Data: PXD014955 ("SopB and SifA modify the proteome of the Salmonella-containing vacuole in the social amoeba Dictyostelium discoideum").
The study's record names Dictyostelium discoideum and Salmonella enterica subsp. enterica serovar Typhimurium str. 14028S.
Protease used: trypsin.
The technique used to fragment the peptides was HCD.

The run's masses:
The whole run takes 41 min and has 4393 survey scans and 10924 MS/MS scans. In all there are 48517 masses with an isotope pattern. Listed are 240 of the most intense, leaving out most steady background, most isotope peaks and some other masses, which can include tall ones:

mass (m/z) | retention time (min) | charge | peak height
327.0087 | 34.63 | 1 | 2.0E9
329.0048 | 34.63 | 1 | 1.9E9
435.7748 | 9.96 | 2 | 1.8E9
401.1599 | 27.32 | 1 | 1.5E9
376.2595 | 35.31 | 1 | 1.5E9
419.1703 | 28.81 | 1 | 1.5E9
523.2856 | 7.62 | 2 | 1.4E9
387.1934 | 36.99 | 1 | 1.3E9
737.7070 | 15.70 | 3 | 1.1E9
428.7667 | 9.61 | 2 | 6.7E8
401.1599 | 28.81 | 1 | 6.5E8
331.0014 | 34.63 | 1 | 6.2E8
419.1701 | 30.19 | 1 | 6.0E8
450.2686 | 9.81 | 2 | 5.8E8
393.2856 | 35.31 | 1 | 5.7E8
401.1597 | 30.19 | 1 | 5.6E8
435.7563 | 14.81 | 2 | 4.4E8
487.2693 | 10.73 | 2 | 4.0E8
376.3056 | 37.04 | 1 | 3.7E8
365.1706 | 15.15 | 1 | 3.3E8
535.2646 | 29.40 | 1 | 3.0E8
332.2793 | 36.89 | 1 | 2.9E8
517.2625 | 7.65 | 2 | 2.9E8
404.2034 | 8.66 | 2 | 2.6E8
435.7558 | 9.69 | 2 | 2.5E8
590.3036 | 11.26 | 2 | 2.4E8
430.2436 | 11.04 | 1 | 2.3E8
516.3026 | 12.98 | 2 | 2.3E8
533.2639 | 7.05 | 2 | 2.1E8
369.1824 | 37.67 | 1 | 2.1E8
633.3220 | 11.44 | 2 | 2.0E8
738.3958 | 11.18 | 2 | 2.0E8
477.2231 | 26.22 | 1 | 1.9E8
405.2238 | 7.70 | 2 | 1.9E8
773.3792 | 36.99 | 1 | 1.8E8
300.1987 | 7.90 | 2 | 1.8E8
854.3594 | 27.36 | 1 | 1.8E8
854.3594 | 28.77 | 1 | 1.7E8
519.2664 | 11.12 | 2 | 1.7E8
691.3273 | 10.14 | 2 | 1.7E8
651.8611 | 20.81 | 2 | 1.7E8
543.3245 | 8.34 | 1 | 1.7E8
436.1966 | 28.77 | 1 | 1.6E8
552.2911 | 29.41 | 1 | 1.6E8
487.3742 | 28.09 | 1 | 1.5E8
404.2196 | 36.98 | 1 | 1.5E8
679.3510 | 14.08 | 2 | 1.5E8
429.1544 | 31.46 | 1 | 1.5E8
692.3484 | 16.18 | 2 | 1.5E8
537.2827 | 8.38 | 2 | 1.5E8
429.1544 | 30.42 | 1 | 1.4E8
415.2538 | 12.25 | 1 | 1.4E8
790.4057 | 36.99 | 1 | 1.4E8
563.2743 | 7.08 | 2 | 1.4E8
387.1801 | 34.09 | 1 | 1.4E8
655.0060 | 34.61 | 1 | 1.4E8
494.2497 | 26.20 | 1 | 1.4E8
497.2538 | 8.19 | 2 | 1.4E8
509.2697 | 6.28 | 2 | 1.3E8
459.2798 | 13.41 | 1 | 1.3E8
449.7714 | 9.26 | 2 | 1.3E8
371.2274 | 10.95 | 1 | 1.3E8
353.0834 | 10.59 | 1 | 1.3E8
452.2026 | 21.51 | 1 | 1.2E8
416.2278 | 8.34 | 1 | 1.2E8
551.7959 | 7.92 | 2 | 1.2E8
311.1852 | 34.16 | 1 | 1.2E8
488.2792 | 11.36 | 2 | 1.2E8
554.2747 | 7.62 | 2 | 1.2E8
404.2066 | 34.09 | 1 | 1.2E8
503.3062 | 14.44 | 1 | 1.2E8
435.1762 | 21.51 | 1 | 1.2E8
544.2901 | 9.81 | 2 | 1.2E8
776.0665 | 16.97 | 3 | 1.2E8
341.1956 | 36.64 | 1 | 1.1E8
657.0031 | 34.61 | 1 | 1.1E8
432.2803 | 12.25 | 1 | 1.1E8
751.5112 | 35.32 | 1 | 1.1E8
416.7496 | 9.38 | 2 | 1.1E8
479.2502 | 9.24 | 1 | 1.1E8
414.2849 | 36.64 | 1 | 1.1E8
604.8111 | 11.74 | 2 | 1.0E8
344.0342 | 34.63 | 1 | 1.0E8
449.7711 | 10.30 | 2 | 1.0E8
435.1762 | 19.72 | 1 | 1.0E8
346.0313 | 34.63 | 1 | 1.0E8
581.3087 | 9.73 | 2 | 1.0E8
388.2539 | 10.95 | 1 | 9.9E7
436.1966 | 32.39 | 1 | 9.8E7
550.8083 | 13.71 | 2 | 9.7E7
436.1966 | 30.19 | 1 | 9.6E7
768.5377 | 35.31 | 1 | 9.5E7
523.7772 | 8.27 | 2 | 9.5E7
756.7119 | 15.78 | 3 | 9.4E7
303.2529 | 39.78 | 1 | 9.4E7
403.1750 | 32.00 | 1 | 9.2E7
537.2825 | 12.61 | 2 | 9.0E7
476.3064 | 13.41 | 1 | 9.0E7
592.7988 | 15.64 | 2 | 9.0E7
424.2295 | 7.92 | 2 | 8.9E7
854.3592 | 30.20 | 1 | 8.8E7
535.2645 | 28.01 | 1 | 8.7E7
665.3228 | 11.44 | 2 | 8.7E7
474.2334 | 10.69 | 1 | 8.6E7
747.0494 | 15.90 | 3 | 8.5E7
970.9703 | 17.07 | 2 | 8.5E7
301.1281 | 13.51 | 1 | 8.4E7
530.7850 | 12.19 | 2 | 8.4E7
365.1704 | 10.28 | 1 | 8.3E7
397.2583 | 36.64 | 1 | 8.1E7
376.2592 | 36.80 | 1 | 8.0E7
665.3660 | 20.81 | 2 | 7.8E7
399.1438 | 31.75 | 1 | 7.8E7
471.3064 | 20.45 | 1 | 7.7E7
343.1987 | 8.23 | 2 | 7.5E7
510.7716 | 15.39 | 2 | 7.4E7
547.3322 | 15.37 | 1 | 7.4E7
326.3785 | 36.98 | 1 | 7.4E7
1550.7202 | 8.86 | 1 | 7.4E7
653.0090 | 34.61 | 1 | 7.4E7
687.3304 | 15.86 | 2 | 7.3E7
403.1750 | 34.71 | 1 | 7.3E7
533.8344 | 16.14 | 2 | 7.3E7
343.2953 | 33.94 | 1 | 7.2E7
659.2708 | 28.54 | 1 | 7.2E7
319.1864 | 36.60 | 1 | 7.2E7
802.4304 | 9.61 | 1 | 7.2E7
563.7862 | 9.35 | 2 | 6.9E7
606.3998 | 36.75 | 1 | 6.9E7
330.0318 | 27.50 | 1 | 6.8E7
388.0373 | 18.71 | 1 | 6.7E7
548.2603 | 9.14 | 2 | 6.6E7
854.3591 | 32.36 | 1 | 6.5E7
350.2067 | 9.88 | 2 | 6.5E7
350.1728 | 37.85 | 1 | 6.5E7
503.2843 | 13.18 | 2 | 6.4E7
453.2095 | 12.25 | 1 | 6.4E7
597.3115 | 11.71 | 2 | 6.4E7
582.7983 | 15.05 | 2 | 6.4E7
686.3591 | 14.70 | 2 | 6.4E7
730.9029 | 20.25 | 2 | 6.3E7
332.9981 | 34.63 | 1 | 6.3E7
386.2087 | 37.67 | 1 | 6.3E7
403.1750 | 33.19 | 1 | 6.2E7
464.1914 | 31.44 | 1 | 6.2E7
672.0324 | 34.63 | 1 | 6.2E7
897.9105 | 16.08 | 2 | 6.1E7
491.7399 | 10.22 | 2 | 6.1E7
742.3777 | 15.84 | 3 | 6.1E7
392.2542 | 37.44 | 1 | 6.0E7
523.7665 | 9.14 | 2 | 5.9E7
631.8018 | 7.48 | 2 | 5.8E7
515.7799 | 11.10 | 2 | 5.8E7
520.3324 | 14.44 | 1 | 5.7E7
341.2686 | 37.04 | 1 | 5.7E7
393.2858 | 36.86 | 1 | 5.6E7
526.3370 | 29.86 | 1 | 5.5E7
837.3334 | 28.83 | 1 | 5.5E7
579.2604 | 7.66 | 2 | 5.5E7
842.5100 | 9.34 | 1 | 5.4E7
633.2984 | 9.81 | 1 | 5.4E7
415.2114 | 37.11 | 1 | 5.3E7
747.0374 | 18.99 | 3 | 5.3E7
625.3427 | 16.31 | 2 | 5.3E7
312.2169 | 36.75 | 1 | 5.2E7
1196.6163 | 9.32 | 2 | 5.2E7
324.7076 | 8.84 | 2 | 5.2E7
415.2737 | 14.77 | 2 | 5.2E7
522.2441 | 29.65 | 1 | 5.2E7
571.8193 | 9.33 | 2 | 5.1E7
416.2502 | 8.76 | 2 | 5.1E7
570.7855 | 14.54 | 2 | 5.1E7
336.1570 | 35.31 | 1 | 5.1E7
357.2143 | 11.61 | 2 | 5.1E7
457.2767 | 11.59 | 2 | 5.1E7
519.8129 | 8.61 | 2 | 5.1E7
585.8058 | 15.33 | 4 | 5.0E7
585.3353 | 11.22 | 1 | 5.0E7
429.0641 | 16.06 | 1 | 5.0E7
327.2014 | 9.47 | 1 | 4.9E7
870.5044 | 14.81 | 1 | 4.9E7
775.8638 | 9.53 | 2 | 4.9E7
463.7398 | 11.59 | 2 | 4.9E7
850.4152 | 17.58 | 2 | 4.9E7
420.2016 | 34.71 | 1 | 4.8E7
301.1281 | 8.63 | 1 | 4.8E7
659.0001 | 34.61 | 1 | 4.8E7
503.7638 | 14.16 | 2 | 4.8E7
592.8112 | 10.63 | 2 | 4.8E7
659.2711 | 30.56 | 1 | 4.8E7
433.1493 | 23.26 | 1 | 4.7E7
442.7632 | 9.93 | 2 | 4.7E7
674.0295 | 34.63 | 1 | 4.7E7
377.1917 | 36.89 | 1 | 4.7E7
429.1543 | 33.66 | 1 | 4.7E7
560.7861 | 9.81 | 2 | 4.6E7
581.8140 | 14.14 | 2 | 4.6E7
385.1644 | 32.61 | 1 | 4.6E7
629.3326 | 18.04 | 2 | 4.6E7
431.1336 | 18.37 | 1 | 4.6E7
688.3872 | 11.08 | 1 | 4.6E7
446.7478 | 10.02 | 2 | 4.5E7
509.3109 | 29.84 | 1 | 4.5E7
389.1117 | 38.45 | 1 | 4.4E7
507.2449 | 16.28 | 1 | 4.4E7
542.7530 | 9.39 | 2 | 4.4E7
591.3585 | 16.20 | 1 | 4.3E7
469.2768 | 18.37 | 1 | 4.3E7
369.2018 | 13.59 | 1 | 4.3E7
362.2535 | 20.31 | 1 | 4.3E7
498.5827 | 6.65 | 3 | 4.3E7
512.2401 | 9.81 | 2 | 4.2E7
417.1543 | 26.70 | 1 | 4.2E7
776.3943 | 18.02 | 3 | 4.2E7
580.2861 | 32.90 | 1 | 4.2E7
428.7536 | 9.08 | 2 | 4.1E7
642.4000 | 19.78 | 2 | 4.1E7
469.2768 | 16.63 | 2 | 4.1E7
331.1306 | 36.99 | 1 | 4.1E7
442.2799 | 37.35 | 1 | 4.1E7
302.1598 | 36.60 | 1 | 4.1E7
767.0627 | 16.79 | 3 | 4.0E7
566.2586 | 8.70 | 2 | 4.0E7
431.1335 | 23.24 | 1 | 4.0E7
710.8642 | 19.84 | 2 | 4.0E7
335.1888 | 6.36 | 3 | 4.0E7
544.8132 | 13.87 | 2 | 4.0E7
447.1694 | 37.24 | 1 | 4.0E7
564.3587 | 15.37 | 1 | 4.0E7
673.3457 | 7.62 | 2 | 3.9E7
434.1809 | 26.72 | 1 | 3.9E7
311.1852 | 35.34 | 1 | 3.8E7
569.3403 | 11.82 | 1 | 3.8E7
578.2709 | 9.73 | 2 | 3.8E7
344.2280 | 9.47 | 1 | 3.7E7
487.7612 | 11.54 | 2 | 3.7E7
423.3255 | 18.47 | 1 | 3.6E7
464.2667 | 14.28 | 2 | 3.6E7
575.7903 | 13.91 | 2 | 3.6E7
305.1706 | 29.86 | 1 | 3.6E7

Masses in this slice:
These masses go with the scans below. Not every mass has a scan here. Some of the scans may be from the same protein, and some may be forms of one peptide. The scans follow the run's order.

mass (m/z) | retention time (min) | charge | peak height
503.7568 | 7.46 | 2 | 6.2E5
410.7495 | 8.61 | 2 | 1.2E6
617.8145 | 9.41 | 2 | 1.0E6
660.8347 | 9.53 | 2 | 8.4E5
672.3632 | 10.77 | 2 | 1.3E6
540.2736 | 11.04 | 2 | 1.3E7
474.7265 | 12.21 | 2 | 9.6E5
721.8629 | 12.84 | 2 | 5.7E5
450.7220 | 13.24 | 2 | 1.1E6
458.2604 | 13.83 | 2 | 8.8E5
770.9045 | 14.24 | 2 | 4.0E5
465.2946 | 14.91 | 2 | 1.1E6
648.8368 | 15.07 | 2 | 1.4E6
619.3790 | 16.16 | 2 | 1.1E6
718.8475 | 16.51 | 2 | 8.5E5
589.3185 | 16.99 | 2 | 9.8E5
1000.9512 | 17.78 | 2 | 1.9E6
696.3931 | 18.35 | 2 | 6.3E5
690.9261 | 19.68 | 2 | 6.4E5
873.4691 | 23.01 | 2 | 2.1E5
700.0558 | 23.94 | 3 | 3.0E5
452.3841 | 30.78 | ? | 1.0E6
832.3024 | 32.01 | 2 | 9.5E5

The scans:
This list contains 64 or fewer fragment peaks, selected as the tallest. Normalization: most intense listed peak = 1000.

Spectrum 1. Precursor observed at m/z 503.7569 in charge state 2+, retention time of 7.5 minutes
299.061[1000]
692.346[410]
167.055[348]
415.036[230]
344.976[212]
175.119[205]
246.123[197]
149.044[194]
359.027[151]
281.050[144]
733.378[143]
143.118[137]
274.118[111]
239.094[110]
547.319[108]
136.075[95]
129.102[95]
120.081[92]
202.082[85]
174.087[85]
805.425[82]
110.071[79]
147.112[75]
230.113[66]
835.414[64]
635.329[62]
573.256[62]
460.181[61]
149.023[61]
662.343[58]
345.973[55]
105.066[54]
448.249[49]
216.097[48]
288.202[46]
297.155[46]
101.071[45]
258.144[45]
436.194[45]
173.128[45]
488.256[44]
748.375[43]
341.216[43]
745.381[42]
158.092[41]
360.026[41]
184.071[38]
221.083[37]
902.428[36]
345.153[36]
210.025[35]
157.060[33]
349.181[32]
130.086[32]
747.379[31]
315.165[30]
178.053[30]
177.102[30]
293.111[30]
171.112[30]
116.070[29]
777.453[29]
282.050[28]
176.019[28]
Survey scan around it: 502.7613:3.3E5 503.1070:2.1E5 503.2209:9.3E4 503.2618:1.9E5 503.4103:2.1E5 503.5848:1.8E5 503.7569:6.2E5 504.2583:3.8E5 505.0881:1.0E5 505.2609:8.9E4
Assigned peaks: y1+ +R = 175.12 | y4+ +QNA = 488.26 | y5+ +F = 635.33 | y6+ +G = 692.35 | y7+ +I = 805.43 | b2+ +NS = 202.08 | b3+ +I = 315.17 | y1-NH3+ = 158.09 | b2-H2O+ = 184.07 | b3-H2O+ = 297.16 | a2+ = 174.09 | Imm-Q = 101.07 | Imm-F = 120.08
ID: NSIGFQNAR
Certainty: very high

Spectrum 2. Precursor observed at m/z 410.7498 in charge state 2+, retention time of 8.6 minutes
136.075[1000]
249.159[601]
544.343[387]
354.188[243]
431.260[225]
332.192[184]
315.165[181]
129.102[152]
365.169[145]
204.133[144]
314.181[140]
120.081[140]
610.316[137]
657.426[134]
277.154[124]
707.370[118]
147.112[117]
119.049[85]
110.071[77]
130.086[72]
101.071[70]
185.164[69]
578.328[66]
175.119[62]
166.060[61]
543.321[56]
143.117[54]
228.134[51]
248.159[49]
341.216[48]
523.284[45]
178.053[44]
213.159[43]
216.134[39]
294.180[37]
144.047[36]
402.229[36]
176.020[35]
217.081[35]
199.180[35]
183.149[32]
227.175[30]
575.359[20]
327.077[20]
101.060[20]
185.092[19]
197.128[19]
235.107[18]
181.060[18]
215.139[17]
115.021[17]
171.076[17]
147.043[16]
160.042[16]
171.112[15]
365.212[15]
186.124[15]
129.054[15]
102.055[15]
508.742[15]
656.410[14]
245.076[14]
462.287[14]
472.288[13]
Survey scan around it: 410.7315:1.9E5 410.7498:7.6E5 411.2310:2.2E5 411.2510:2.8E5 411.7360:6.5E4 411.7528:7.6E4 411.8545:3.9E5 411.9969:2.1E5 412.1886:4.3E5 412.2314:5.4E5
Assigned peaks: y1+ +K = 147.11 | y2+ +G = 204.13 | y3+ +Q = 332.19 | y4+ +V = 431.26 | y4++ = 216.13 | y5+ +I = 544.34 | y6+ +L = 657.43 | b2+ +YL = 277.15 | y1-H2O+ = 129.10 | y1-NH3+ = 130.09 | y2-H2O+ = 186.12 | y3-H2O+ = 314.18 | y3-NH3+ = 315.17 | a2+ = 249.16 | int IV-CO = 185.16 | int LI-CO = 199.18 | int IV = 213.16 | int LI = 227.18 | int VQ = 228.13 | int IVQ = 341.22 | Imm-Q = 101.07 | Imm-Y = 136.08
ID: YLIVQGK
Certainty: high

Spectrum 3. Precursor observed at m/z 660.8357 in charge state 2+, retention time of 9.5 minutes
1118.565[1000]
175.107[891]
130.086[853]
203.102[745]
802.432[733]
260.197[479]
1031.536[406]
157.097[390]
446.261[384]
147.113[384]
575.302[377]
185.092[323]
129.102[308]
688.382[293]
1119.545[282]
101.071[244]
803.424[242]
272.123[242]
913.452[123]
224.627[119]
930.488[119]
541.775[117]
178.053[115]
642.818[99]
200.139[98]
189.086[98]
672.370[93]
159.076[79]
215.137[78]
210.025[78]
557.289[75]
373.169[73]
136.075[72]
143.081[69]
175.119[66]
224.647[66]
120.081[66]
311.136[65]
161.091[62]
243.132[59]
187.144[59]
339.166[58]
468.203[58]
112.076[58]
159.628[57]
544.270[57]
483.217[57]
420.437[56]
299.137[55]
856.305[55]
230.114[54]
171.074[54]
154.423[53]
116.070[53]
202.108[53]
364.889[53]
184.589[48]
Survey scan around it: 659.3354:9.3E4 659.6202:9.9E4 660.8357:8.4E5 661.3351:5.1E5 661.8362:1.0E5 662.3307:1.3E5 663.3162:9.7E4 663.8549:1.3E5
Assigned peaks: y1+ +K = 147.11 | y2+ +L = 260.20 | y4+ +GE = 446.26 | y5+ +E = 575.30 | y6+ +L = 688.38 | y7+ +N = 802.43 | y8+ +Q = 930.49 | y9+ +T = 1031.54 | y10+ +S = 1118.57 | b2+ +TT = 203.10 | y1-H2O+ = 129.10 | y1-NH3+ = 130.09 | y5-H2O+ = 557.29 | b2-H2O+ = 185.09 | b3-H2O+ = 272.12 | b4-H2O+ = 373.17 | a2+ = 175.11 | int TS-CO = 161.09 | int TS-H2O = 171.07 | int TS = 189.09 | int LE-CO = 215.14 | int TQ = 230.11 | int LE = 243.13 | Imm-Q = 101.07
ID: TTSTQNLEGELK
Certainty: very high

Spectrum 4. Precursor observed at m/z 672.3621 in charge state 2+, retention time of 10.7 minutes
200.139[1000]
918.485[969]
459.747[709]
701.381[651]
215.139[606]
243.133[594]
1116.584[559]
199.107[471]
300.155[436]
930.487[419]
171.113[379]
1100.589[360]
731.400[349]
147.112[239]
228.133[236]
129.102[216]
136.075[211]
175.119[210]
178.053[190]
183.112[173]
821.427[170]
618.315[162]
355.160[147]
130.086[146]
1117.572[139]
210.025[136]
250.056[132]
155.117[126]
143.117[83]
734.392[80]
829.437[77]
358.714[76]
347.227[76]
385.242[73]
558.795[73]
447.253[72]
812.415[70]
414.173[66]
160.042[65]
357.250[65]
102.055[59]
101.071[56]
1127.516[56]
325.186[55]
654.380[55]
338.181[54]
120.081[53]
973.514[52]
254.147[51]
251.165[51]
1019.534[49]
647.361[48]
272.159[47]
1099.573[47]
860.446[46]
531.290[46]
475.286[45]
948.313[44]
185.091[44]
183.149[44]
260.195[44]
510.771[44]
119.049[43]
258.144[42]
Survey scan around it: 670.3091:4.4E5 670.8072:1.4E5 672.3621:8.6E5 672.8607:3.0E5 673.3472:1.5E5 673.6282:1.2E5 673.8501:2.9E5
Assigned peaks: y1+ +K = 147.11 | y4+ +SNV = 447.25 | y6+ +SI = 647.36 | y7+ +S = 734.39 | y8+ +S = 821.43 | y9+ +P = 918.49 | y9++ = 459.75 | y10+ +T = 1019.53 | y11+ +P = 1116.58 | y11++ = 558.80 | b2+ +NL = 228.13 | b3+ +P = 325.19 | y1-H2O+ = 129.10 | y1-NH3+ = 130.09 | a2+ = 200.14
ID: NLPTPSSSISNVK
Certainty: very high

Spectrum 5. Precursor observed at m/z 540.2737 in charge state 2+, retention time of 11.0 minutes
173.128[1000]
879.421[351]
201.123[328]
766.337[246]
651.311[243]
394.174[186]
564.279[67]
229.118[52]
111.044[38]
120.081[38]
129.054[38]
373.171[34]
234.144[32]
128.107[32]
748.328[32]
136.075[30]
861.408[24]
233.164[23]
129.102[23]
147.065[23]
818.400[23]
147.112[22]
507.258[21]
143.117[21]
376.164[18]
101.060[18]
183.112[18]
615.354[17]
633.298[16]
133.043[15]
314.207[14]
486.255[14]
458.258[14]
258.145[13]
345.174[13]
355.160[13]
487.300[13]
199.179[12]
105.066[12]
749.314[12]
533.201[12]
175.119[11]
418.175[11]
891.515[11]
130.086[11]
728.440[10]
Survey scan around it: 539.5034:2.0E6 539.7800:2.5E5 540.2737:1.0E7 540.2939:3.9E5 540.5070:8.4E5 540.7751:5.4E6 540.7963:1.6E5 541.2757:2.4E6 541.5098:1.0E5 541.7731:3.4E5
Assigned peaks: y1+ +K = 147.11 | y2+ +S = 234.14 | y3+ +C(cam) = 394.17 | y4+ +I = 507.26 | y5+ +G = 564.28 | y6+ +S = 651.31 | y7+ +D = 766.34 | y8+ +L = 879.42 | b2+ +SI = 201.12 | b3+ +L = 314.21 | y1-H2O+ = 129.10 | y1-NH3+ = 130.09 | y3-H2O+ = 376.16 | y6-H2O+ = 633.30 | y7-H2O+ = 748.33 | y7-NH3+ = 749.31 | y8-H2O+ = 861.41 | b2-H2O+ = 183.11 | a2+ = 173.13 | int LD = 229.12 | int SGI = 258.15 | int LDSG = 373.17 | int SGIC(cam) = 418.18 | Imm-C(cam) = 133.04
ID: SILDSGIC(cam)SK
Certainty: very high

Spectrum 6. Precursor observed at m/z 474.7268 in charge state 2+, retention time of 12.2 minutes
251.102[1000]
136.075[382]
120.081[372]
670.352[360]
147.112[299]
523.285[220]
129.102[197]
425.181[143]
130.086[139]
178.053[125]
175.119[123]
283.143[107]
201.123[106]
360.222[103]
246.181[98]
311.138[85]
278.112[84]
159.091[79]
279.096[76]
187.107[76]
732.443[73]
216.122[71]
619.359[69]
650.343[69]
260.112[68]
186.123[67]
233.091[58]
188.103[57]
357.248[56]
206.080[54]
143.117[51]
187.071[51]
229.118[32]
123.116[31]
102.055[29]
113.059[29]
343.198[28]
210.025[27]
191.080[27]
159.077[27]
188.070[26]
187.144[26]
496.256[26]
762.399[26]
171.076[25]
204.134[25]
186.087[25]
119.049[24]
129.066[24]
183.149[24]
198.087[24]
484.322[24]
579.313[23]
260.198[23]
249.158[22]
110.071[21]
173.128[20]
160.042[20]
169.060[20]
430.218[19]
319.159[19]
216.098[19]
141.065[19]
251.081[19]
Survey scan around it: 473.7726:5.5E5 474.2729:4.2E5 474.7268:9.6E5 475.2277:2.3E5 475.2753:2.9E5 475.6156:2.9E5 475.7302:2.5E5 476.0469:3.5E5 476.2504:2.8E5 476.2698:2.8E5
Assigned peaks: y1+ +K = 147.11 | y2+ +V = 246.18 | y3+ +N = 360.22 | y4+ +Y = 523.29 | y5+ +F = 670.35 | b2+ +DY = 279.10 | y1-H2O+ = 129.10 | y1-NH3+ = 130.09 | y3-NH3+ = 343.20 | a2+ = 251.10 | int YN = 278.11 | int YF-CO = 283.14 | int YF = 311.14 | int FYN = 425.18 | Imm-F = 120.08 | Imm-Y = 136.08
ID: DYFYNVK
Certainty: high

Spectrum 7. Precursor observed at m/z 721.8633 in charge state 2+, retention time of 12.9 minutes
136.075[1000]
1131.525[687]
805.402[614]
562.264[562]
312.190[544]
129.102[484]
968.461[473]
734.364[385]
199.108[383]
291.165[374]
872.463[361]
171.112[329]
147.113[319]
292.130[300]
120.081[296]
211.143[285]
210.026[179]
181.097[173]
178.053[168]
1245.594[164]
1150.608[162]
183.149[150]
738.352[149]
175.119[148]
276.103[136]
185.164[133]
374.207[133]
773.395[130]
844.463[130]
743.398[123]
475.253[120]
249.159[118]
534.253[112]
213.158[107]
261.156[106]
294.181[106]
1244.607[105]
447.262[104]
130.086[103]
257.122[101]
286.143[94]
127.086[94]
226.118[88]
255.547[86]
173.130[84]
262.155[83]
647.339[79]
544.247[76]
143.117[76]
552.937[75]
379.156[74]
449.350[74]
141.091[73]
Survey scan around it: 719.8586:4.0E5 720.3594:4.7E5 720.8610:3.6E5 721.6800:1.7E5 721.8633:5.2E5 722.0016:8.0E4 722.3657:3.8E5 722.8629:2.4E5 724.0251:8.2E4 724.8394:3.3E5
Assigned peaks: y1+ +K = 147.11 | y3+ +SG = 291.17 | y5+ +QD = 534.25 | y6+ +L = 647.34 | y7+ +S = 734.36 | y8+ +A = 805.40 | y9+ +Y = 968.46 | y10+ +Y = 1131.53 | y11+ +L = 1244.61 | b2+ +TP = 199.11 | b3+ +L = 312.19 | b4+ +Y = 475.25 | y1-H2O+ = 129.10 | y1-NH3+ = 130.09 | b2-H2O+ = 181.10 | b3-H2O+ = 294.18 | a2+ = 171.11 | a4+ = 447.26 | int PL-CO = 183.15 | int PL = 211.14 | int PLY = 374.21 | Imm-Y = 136.08
ID: TPLYYASLQDSGK
Certainty: very high

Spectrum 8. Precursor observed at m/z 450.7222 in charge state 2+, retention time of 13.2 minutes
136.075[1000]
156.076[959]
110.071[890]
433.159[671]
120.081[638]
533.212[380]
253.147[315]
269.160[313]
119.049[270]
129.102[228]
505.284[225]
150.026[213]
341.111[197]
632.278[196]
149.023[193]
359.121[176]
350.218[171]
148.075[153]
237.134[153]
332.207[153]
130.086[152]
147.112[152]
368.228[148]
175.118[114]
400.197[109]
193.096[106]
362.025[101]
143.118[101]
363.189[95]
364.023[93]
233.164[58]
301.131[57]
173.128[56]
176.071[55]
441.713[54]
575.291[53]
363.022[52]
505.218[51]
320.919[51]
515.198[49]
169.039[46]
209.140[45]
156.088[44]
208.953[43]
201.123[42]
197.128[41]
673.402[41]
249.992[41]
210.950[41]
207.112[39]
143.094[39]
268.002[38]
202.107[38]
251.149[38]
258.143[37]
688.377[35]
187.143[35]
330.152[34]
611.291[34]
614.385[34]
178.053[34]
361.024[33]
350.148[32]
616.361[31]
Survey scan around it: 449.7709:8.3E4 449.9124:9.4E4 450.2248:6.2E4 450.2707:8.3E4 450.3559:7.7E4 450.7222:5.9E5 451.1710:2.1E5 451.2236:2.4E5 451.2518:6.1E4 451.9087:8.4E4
Assigned peaks: y1+ +H = 156.08 | y2+ +I = 269.16 | y3+ +V = 368.23 | y4+ +H = 505.28 | y4++ = 253.15 | y6++ +GY = 363.19 | b1+ +(fo)-F = 176.07 | b4+ +GYH = 533.21 | b5+ +V = 632.28 | y2-H2O+ = 251.15 | y3-H2O+ = 350.22 | b4-H2O+ = 515.20 | a1+ = 148.08 | a4+ = 505.22 | prec-H2O++ = 441.71 | int HV-CO = 209.14 | int HV = 237.13 | int YH = 301.13 | int YHV = 400.20 | Imm-H = 110.07 | Imm-F = 120.08 | Imm-Y = 136.08
ID: (fo)-FGYHVIH
Certainty: high

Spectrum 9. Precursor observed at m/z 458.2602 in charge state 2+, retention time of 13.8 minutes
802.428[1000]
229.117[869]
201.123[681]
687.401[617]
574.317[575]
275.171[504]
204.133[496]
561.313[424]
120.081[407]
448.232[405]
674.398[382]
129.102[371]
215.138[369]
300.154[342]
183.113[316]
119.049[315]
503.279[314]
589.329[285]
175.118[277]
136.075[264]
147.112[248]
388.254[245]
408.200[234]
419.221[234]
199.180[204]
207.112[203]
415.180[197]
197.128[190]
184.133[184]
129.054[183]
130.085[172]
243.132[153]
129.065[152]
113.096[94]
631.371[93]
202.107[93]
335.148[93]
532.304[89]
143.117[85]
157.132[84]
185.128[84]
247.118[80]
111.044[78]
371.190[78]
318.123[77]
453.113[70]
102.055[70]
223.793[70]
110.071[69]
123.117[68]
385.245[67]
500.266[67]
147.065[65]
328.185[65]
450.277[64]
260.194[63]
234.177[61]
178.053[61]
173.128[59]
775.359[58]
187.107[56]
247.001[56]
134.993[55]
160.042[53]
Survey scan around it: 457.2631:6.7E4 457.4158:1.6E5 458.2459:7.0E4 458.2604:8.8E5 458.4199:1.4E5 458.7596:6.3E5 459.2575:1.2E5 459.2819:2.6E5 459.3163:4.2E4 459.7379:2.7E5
Assigned peaks: y1+ +K = 147.11 | y2+ +G = 204.13 | y3+ +A = 275.17 | y4+ +I = 388.25 | y5+ +D = 503.28 | y6+ +A = 574.32 | y7+ +L = 687.40 | y8+ +D = 802.43 | b2+ +ID = 229.12 | y1-H2O+ = 129.10 | y1-NH3+ = 130.09 | y2-NH3+ = 187.11 | a2+ = 201.12 | int AG = 129.07 | int LA-CO = 157.13 | int LA = 185.13 | int DLA = 300.15 | int ADIA = 371.19 | int DLAD = 415.18
ID: IDLADIAGK
Certainty: very high

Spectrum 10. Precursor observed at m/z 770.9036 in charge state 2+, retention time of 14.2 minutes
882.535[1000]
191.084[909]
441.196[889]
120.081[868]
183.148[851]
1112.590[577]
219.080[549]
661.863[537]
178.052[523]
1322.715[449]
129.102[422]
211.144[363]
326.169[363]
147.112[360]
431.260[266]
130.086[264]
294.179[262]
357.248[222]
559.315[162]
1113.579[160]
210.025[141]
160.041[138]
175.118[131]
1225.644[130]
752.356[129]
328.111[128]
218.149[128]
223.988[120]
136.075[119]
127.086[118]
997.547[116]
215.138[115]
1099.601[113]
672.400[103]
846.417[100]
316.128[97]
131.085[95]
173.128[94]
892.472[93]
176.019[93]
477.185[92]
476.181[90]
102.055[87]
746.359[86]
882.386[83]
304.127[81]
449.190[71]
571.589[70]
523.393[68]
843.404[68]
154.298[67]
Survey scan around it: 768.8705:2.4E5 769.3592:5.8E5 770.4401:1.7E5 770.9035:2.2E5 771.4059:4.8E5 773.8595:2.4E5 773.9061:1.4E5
Assigned peaks: y1+ +K = 147.11 | y2+ +A = 218.15 | y4+ +NV = 431.26 | y5+ +Q = 559.32 | y6+ +I = 672.40 | y8+ +PI = 882.54 | y9+ +D = 997.55 | y10+ +D = 1112.59 | y12+ +PI = 1322.72 | y12++ = 661.86 | b2+ +M(ox)A = 219.08 | b3+ +P = 316.13 | y1-H2O+ = 129.10 | y1-NH3+ = 130.09 | a2+ = 191.08 | int PI-CO = 183.15 | int PI = 211.14 | int PID = 326.17 | int DDP = 328.11 | int PIDD = 441.20
ID: M(ox)APIDDPIIQNVAK
Certainty: very high

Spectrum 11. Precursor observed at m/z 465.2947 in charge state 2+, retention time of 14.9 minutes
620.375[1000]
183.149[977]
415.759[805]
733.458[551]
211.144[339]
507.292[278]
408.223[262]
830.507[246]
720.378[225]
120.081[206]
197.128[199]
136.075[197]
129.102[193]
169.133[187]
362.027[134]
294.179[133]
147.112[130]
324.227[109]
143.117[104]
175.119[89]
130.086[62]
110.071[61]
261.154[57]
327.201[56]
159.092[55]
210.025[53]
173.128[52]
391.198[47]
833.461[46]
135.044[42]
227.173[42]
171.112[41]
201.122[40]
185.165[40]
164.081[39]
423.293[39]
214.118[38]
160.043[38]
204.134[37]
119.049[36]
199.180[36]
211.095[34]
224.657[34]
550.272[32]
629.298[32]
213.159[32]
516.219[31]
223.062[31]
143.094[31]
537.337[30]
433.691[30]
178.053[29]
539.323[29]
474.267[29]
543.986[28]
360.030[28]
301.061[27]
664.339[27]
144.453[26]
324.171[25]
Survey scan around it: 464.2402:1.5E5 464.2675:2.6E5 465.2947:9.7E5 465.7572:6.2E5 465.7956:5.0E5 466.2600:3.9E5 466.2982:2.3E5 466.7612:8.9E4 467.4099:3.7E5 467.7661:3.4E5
Assigned peaks: y1+ +K = 147.11 | y2+ +F = 294.18 | y3+ +N = 408.22 | y4+ +V = 507.29 | y5+ +L = 620.38 | y6+ +I = 733.46 | y7+ +P = 830.51 | y7++ = 415.76 | b2+ +VP = 197.13 | b4+ +IL = 423.29 | y1-H2O+ = 129.10 | y1-NH3+ = 130.09 | y3-NH3+ = 391.20 | a2+ = 169.13 | int PI-CO = 183.15 | int LV-CO = 185.17 | int IL-CO = 199.18 | int PI = 211.14 | int LV = 213.16 | int VN = 214.12 | int IL = 227.17 | int PIL = 324.23 | int LVN = 327.20 | int LVNF = 474.27 | int PILVN = 537.34 | Imm-F = 120.08
ID: VPILVNFK
Certainty: very high

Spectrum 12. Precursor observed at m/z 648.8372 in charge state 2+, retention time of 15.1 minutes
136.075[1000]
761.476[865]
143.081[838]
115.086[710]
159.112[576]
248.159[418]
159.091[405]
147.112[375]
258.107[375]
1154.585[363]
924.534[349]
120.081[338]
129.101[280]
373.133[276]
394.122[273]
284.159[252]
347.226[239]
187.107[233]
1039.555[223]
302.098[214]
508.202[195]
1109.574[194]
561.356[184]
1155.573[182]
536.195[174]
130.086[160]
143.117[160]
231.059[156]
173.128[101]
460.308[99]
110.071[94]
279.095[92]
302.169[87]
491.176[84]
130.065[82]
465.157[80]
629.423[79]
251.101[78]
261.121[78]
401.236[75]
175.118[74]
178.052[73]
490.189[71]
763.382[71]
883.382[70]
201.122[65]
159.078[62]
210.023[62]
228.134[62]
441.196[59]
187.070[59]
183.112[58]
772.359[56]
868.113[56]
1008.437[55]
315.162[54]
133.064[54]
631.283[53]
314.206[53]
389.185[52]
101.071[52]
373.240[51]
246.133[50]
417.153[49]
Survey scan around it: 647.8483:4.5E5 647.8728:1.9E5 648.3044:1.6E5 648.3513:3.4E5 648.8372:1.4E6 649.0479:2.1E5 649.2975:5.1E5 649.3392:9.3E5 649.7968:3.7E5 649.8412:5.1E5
Assigned peaks: y1+ +K = 147.11 | y2+ +T = 248.16 | y3+ +V = 347.23 | y4+ +L = 460.31 | y5+ +T = 561.36 | y7+ +IS = 761.48 | y8+ +Y = 924.53 | y9+ +D = 1039.56 | y10+ +D = 1154.59 | b2+ +AA = 143.08 | b3+ +D = 258.11 | b4+ +D = 373.13 | b5+ +Y = 536.20 | y1-H2O+ = 129.10 | y1-NH3+ = 130.09 | a2+ = 115.09 | a5+ = 508.20 | int IS-CO = 173.13 | int IS-H2O = 183.11 | int AD = 187.07 | int IS = 201.12 | int DD = 231.06 | int DY-CO = 251.10 | int DY = 279.10 | int IST-H2O = 284.16 | int ADD = 302.10 | int IST = 302.17 | int TLV = 314.21 | int DDY = 394.12 | int STLV = 401.24 | int ADDY = 465.16 | Imm-Y = 136.08
ID: AADDYISTLVTK
Certainty: very high

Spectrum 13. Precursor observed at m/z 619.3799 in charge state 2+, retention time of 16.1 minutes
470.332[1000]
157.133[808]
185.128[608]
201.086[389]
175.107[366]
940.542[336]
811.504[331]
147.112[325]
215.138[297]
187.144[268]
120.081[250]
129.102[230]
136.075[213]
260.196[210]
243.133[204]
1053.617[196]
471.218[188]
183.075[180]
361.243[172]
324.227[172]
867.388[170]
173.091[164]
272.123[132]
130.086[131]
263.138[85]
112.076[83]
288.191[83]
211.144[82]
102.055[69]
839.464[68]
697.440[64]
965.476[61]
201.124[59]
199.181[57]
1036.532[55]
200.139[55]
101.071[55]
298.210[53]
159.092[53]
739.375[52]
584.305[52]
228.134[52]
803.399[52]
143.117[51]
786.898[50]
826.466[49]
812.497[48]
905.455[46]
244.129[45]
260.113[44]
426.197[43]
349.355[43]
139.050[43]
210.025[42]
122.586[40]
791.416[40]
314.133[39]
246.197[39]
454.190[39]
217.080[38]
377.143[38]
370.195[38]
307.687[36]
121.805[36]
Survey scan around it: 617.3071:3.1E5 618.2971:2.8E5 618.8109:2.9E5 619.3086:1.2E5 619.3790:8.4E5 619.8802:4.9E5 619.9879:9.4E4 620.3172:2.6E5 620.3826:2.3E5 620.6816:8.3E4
Assigned peaks: y1+ +K = 147.11 | y2+ +L = 260.20 | y4+ +PL = 470.33 | y7+ +NNI = 811.50 | y8+ +E = 940.54 | y9+ +I = 1053.62 | b2+ +AI = 185.13 | b3+ +I = 298.21 | y1-H2O+ = 129.10 | y1-NH3+ = 130.09 | a2+ = 157.13 | int NI-CO = 200.14 | int IP = 211.14 | int IE-CO = 215.14 | int NI = 228.13 | int IE = 243.13 | int IPL = 324.23 | int IENN = 471.22 | Imm-E = 102.06
ID: AIIENNIPLLK
Certainty: high

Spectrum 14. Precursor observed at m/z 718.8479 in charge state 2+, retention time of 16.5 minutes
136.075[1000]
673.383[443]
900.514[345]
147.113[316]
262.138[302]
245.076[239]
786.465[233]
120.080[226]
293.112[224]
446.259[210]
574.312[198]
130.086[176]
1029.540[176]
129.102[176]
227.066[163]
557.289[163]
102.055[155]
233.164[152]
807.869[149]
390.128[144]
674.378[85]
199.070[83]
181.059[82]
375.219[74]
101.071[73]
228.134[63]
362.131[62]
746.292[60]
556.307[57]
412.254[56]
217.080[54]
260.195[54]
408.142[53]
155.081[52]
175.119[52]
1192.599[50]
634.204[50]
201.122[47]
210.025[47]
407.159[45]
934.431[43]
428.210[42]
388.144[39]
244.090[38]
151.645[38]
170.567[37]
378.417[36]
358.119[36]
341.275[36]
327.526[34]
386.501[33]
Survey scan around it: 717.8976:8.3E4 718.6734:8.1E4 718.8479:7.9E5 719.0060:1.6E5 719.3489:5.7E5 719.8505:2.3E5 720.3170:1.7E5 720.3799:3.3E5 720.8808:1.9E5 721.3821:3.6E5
Assigned peaks: y1+ +K = 147.11 | y2+ +D = 262.14 | y3+ +I = 375.22 | y4+ +A = 446.26 | y5+ +Q = 574.31 | y6+ +V = 673.38 | y7+ +L = 786.47 | y8+ +N = 900.51 | y9+ +E = 1029.54 | y10+ +Y = 1192.60 | b2+ +ED = 245.08 | b3+ +Y = 408.14 | y1-H2O+ = 129.10 | y1-NH3+ = 130.09 | y5-H2O+ = 556.31 | y5-NH3+ = 557.29 | b2-H2O+ = 227.07 | b3-H2O+ = 390.13 | b5-NH3+ = 634.20 | b6-H2O+ = 746.29 | a1+ = 102.06 | a2+ = 217.08 | int NL = 228.13 | int EN = 244.09 | int YE = 293.11 | int LVQA = 412.25 | int QAID = 428.21 | Imm-Q = 101.07 | Imm-Y = 136.08
ID: EDYENLVQAIDK
Certainty: very high

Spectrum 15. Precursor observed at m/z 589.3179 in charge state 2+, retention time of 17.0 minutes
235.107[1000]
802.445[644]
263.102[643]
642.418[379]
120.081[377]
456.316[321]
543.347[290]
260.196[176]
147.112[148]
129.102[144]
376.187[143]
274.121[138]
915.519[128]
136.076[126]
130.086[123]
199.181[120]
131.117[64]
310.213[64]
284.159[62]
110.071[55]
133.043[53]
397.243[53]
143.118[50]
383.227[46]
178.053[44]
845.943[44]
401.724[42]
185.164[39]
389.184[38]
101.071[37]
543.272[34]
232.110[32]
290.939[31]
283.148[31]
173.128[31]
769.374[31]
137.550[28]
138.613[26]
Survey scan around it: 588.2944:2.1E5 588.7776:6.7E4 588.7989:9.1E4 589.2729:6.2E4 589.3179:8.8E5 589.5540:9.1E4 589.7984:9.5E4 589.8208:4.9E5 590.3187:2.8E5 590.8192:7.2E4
Assigned peaks: y1+ +K = 147.11 | y2+ +I = 260.20 | y4+ +PV = 456.32 | y5+ +S = 543.35 | y6+ +V = 642.42 | y7+ +C(cam) = 802.45 | y7++ = 401.72 | b2+ +DF = 263.10 | b3+ +L = 376.19 | y1-H2O+ = 129.10 | y1-NH3+ = 130.09 | a2+ = 235.11 | int LC(cam) = 274.12 | int VSP = 284.16 | int PVI = 310.21 | int VSPV = 383.23 | int SPVI = 397.24 | Imm-F = 120.08 | Imm-C(cam) = 133.04
ID: DFLC(cam)VSPVIK
Certainty: very high

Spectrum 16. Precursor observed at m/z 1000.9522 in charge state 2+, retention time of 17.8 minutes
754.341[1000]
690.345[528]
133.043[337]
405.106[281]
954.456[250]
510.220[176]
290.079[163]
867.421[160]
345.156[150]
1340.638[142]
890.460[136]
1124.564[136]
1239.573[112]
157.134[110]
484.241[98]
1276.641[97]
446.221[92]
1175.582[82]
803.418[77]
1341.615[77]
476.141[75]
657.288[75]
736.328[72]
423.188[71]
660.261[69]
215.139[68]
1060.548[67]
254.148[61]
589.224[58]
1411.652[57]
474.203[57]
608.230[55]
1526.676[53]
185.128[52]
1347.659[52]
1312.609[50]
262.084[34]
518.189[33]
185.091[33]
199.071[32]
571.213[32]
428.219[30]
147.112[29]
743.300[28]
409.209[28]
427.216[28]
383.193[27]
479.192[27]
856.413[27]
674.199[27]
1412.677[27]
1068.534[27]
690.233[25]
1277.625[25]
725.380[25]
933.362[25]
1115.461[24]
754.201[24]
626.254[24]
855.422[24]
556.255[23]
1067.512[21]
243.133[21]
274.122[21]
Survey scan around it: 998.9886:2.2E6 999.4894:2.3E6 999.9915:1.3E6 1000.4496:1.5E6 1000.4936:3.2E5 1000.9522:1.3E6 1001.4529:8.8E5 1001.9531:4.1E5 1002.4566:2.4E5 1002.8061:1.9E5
Assigned peaks: y1+ +K = 147.11 | y3+ +M(ox)E = 423.19 | y4+ +S = 510.22 | y5+ +F = 657.29 | y6+ +P = 754.34 | y7+ +L = 867.42 | y8+ +S = 954.46 | y10+ +GL = 1124.56 | y11+ +D = 1239.57 | y12+ +T = 1340.64 | y13+ +A = 1411.65 | y14+ +D = 1526.68 | b2+ +AL = 185.13 | b3+ +C(cam) = 345.16 | b4+ +E = 474.20 | b5+ +D = 589.22 | b6+ +A = 660.26 | b9+ +TDG = 933.36 | y4-CH4SO+ = 446.22 | y6-CH4SO+ = 690.35 | y6-H2O+ = 736.33 | y8-CH4SO+ = 890.46 | y11-CH4SO+ = 1175.58 | y12-CH4SO+ = 1276.64 | b5-H2O+ = 571.21 | b7-H2O+ = 743.30 | b11-H2O+ = 1115.46 | a2+ = 157.13 | int C(cam)E-CO = 262.08 | int LC(cam) = 274.12 | int C(cam)E = 290.08 | int C(cam)ED = 405.11 | int C(cam)EDA = 476.14 | int PFSM(ox) = 479.19 | int LC(cam)ED = 518.19 | Imm-C(cam) = 133.04
ID: ALC(cam)EDATDGLSLPFSM(ox)EK as its M+1 isotope
Certainty: very high

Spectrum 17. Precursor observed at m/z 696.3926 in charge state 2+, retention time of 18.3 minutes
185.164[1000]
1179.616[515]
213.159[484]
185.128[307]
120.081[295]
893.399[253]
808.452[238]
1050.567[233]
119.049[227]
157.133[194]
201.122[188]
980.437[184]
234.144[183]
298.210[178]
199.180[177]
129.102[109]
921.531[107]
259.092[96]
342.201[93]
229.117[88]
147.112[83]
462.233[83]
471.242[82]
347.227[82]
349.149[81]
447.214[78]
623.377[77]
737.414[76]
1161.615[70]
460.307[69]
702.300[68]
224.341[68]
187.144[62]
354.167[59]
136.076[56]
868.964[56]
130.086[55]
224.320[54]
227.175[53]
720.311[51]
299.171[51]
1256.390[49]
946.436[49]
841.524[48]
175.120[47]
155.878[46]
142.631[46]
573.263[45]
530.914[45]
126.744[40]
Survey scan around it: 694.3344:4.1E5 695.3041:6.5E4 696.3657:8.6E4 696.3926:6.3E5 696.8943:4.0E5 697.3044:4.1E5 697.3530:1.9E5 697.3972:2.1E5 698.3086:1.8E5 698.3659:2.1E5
Assigned peaks: y1+ +K = 147.11 | y2+ +S = 234.14 | y3+ +I = 347.23 | y4+ +L = 460.31 | y5+ +Y = 623.38 | y6+ +N = 737.41 | y7+ +A = 808.45 | y8+ +I = 921.53 | y9+ +E = 1050.57 | y10+ +E = 1179.62 | b2+ +IV = 213.16 | b3+ +E = 342.20 | b4+ +E = 471.24 | y1-H2O+ = 129.10 | y1-NH3+ = 130.09 | y10-H2O+ = 1161.62 | a2+ = 185.16 | int IA-CO = 157.13 | int IA = 185.13 | int LI-CO = 199.18 | int IS = 201.12 | int LI = 227.18 | int VE = 229.12 | int EE = 259.09 | int IAN = 299.17 | int ANY = 349.15 | int IANY = 462.23 | Imm-Y = 136.08
ID: IVEEIANYLISK
Certainty: very high

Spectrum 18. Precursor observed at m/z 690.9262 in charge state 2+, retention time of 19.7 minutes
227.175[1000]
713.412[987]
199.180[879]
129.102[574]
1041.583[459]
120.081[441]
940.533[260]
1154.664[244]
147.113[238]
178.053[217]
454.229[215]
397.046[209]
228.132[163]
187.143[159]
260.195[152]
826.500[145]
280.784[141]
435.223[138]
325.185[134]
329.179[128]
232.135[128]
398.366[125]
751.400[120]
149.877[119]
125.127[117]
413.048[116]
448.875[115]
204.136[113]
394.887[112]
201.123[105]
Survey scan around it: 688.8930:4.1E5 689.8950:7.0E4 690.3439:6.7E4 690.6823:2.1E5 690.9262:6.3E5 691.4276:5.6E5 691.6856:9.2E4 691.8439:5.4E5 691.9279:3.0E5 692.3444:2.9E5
Assigned peaks: y1+ +K = 147.11 | y2+ +L = 260.20 | y6+ = 713.41 | y7+ +L = 826.50 | y8+ +N = 940.53 | y9+ +T = 1041.58 | y10+ +L = 1154.66 | b2+ +LL = 227.18 | y1-H2O+ = 129.10 | a2+ = 199.18 | int NL = 228.13 | int NLP = 325.19 | int LTN = 329.18 | int PNLE = 454.23
ID: LLLTNLPNLELK
Certainty: very high

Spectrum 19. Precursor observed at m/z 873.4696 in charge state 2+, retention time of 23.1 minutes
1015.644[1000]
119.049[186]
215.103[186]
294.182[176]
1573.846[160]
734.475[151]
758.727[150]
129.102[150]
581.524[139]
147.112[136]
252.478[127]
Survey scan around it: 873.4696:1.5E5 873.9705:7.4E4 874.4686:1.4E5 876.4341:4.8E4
Assigned peaks: y1+ +K = 147.11 | y2+ +F = 294.18 | y6+ = 734.48 | y9+ +PLA = 1015.64 | b2+ +VD = 215.10 | y1-H2O+ = 129.10
ID: VDEDGNTPLAITLLFK
Certainty: high

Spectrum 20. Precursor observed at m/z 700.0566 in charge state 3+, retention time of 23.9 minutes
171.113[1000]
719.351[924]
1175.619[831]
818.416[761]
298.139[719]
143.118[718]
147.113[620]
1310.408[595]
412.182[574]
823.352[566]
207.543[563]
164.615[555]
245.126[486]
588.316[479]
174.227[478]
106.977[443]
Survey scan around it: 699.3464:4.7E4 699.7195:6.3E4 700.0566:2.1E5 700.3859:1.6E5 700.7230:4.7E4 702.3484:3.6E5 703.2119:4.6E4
Assigned peaks: y1+ +K = 147.11 | y6+ = 719.35 | y7+ +V = 818.42 | y10+ +PFL = 1175.62 | y10++ = 588.32 | b2+ +AV = 171.11 | a2+ = 143.12 | int PF = 245.13 | int PEA = 298.14
ID: AVLDIPEALPFLVTEENVK as its M+1 isotope
Certainty: high

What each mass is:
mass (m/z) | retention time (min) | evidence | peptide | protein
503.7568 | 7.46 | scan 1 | NSIGFQNAR | 1-phosphatidylinositol 4-kinase (Q54ZN9)
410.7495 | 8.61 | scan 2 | YLIVQGK | adprt3
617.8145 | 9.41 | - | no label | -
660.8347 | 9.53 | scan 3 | TTSTQNLEGELK | mcu
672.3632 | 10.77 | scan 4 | NLPTPSSSISNVK | 1-phosphatidylinositol 4-kinase (Q54ZN9)
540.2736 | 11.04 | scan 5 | SILDSGIC(cam)SK | Uncharacterized protein (Q54NB5)
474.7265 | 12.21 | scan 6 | DYFYNVK | 1-phosphatidylinositol 4-kinase (Q54ZN9)
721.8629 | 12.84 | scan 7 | TPLYYASLQDSGK | adprt3
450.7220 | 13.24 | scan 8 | (fo)-FGYHVIH | Uncharacterized protein (Q54NB5)
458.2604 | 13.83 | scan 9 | IDLADIAGK | adprt3
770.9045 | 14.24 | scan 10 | M(ox)APIDDPIIQNVAK | 1-phosphatidylinositol 4-kinase (Q54ZN9)
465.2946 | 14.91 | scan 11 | VPILVNFK | 1-phosphatidylinositol 4-kinase (Q54ZN9)
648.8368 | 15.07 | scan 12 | AADDYISTLVTK | 1-phosphatidylinositol 4-kinase (Q54ZN9)
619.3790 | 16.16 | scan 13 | AIIENNIPLLK | adprt3
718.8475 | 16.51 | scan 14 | EDYENLVQAIDK | mcu
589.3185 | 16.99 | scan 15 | DFLC(cam)VSPVIK | 1-phosphatidylinositol 4-kinase (Q54ZN9)
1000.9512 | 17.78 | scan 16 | ALC(cam)EDATDGLSLPFSM(ox)EK as its M+1 isotope | Uncharacterized protein (Q54NB5)
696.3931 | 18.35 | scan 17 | IVEEIANYLISK | adprt3
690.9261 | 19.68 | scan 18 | LLLTNLPNLELK | adprt3
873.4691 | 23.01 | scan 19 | VDEDGNTPLAITLLFK | adprt3
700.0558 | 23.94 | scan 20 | AVLDIPEALPFLVTEENVK as its M+1 isotope | 1-phosphatidylinositol 4-kinase (Q54ZN9)
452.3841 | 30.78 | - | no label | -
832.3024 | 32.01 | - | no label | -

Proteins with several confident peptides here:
- Scans 1, 4, 6, 10, 11, 12, 15 and 20: 8 peptides of 1-phosphatidylinositol 4-kinase (DDB_G0277537, Q54ZN9). These scans cover residues 419-428, 819-825, 937-948, 1827-1845, 1948-1961, 2054-2061, 2066-2078 and 2281-2289 of its 2460 residues.
- Scans 2, 7, 9, 13, 17, 18 and 19: 7 peptides of Poly [ADP-ribose] polymerase (adprt3, Q54E42). These scans cover residues 450-460, 958-964, 1024-1035, 1497-1512, 1808-1819 and 1924-1945 of its 2536 residues.
- Scans 3 and 14: 2 peptides of Calcium uniporter protein, mitochondrial (mcu, Q54LT0). These scans cover residues 22-33 and 246-257 of its 275 residues.
- Scans 5, 8 and 16: 3 peptides of Uncharacterized protein (DDB_G0285359, Q54NB5). These scans cover residues 134-161 and 203-209 of its 209 residues.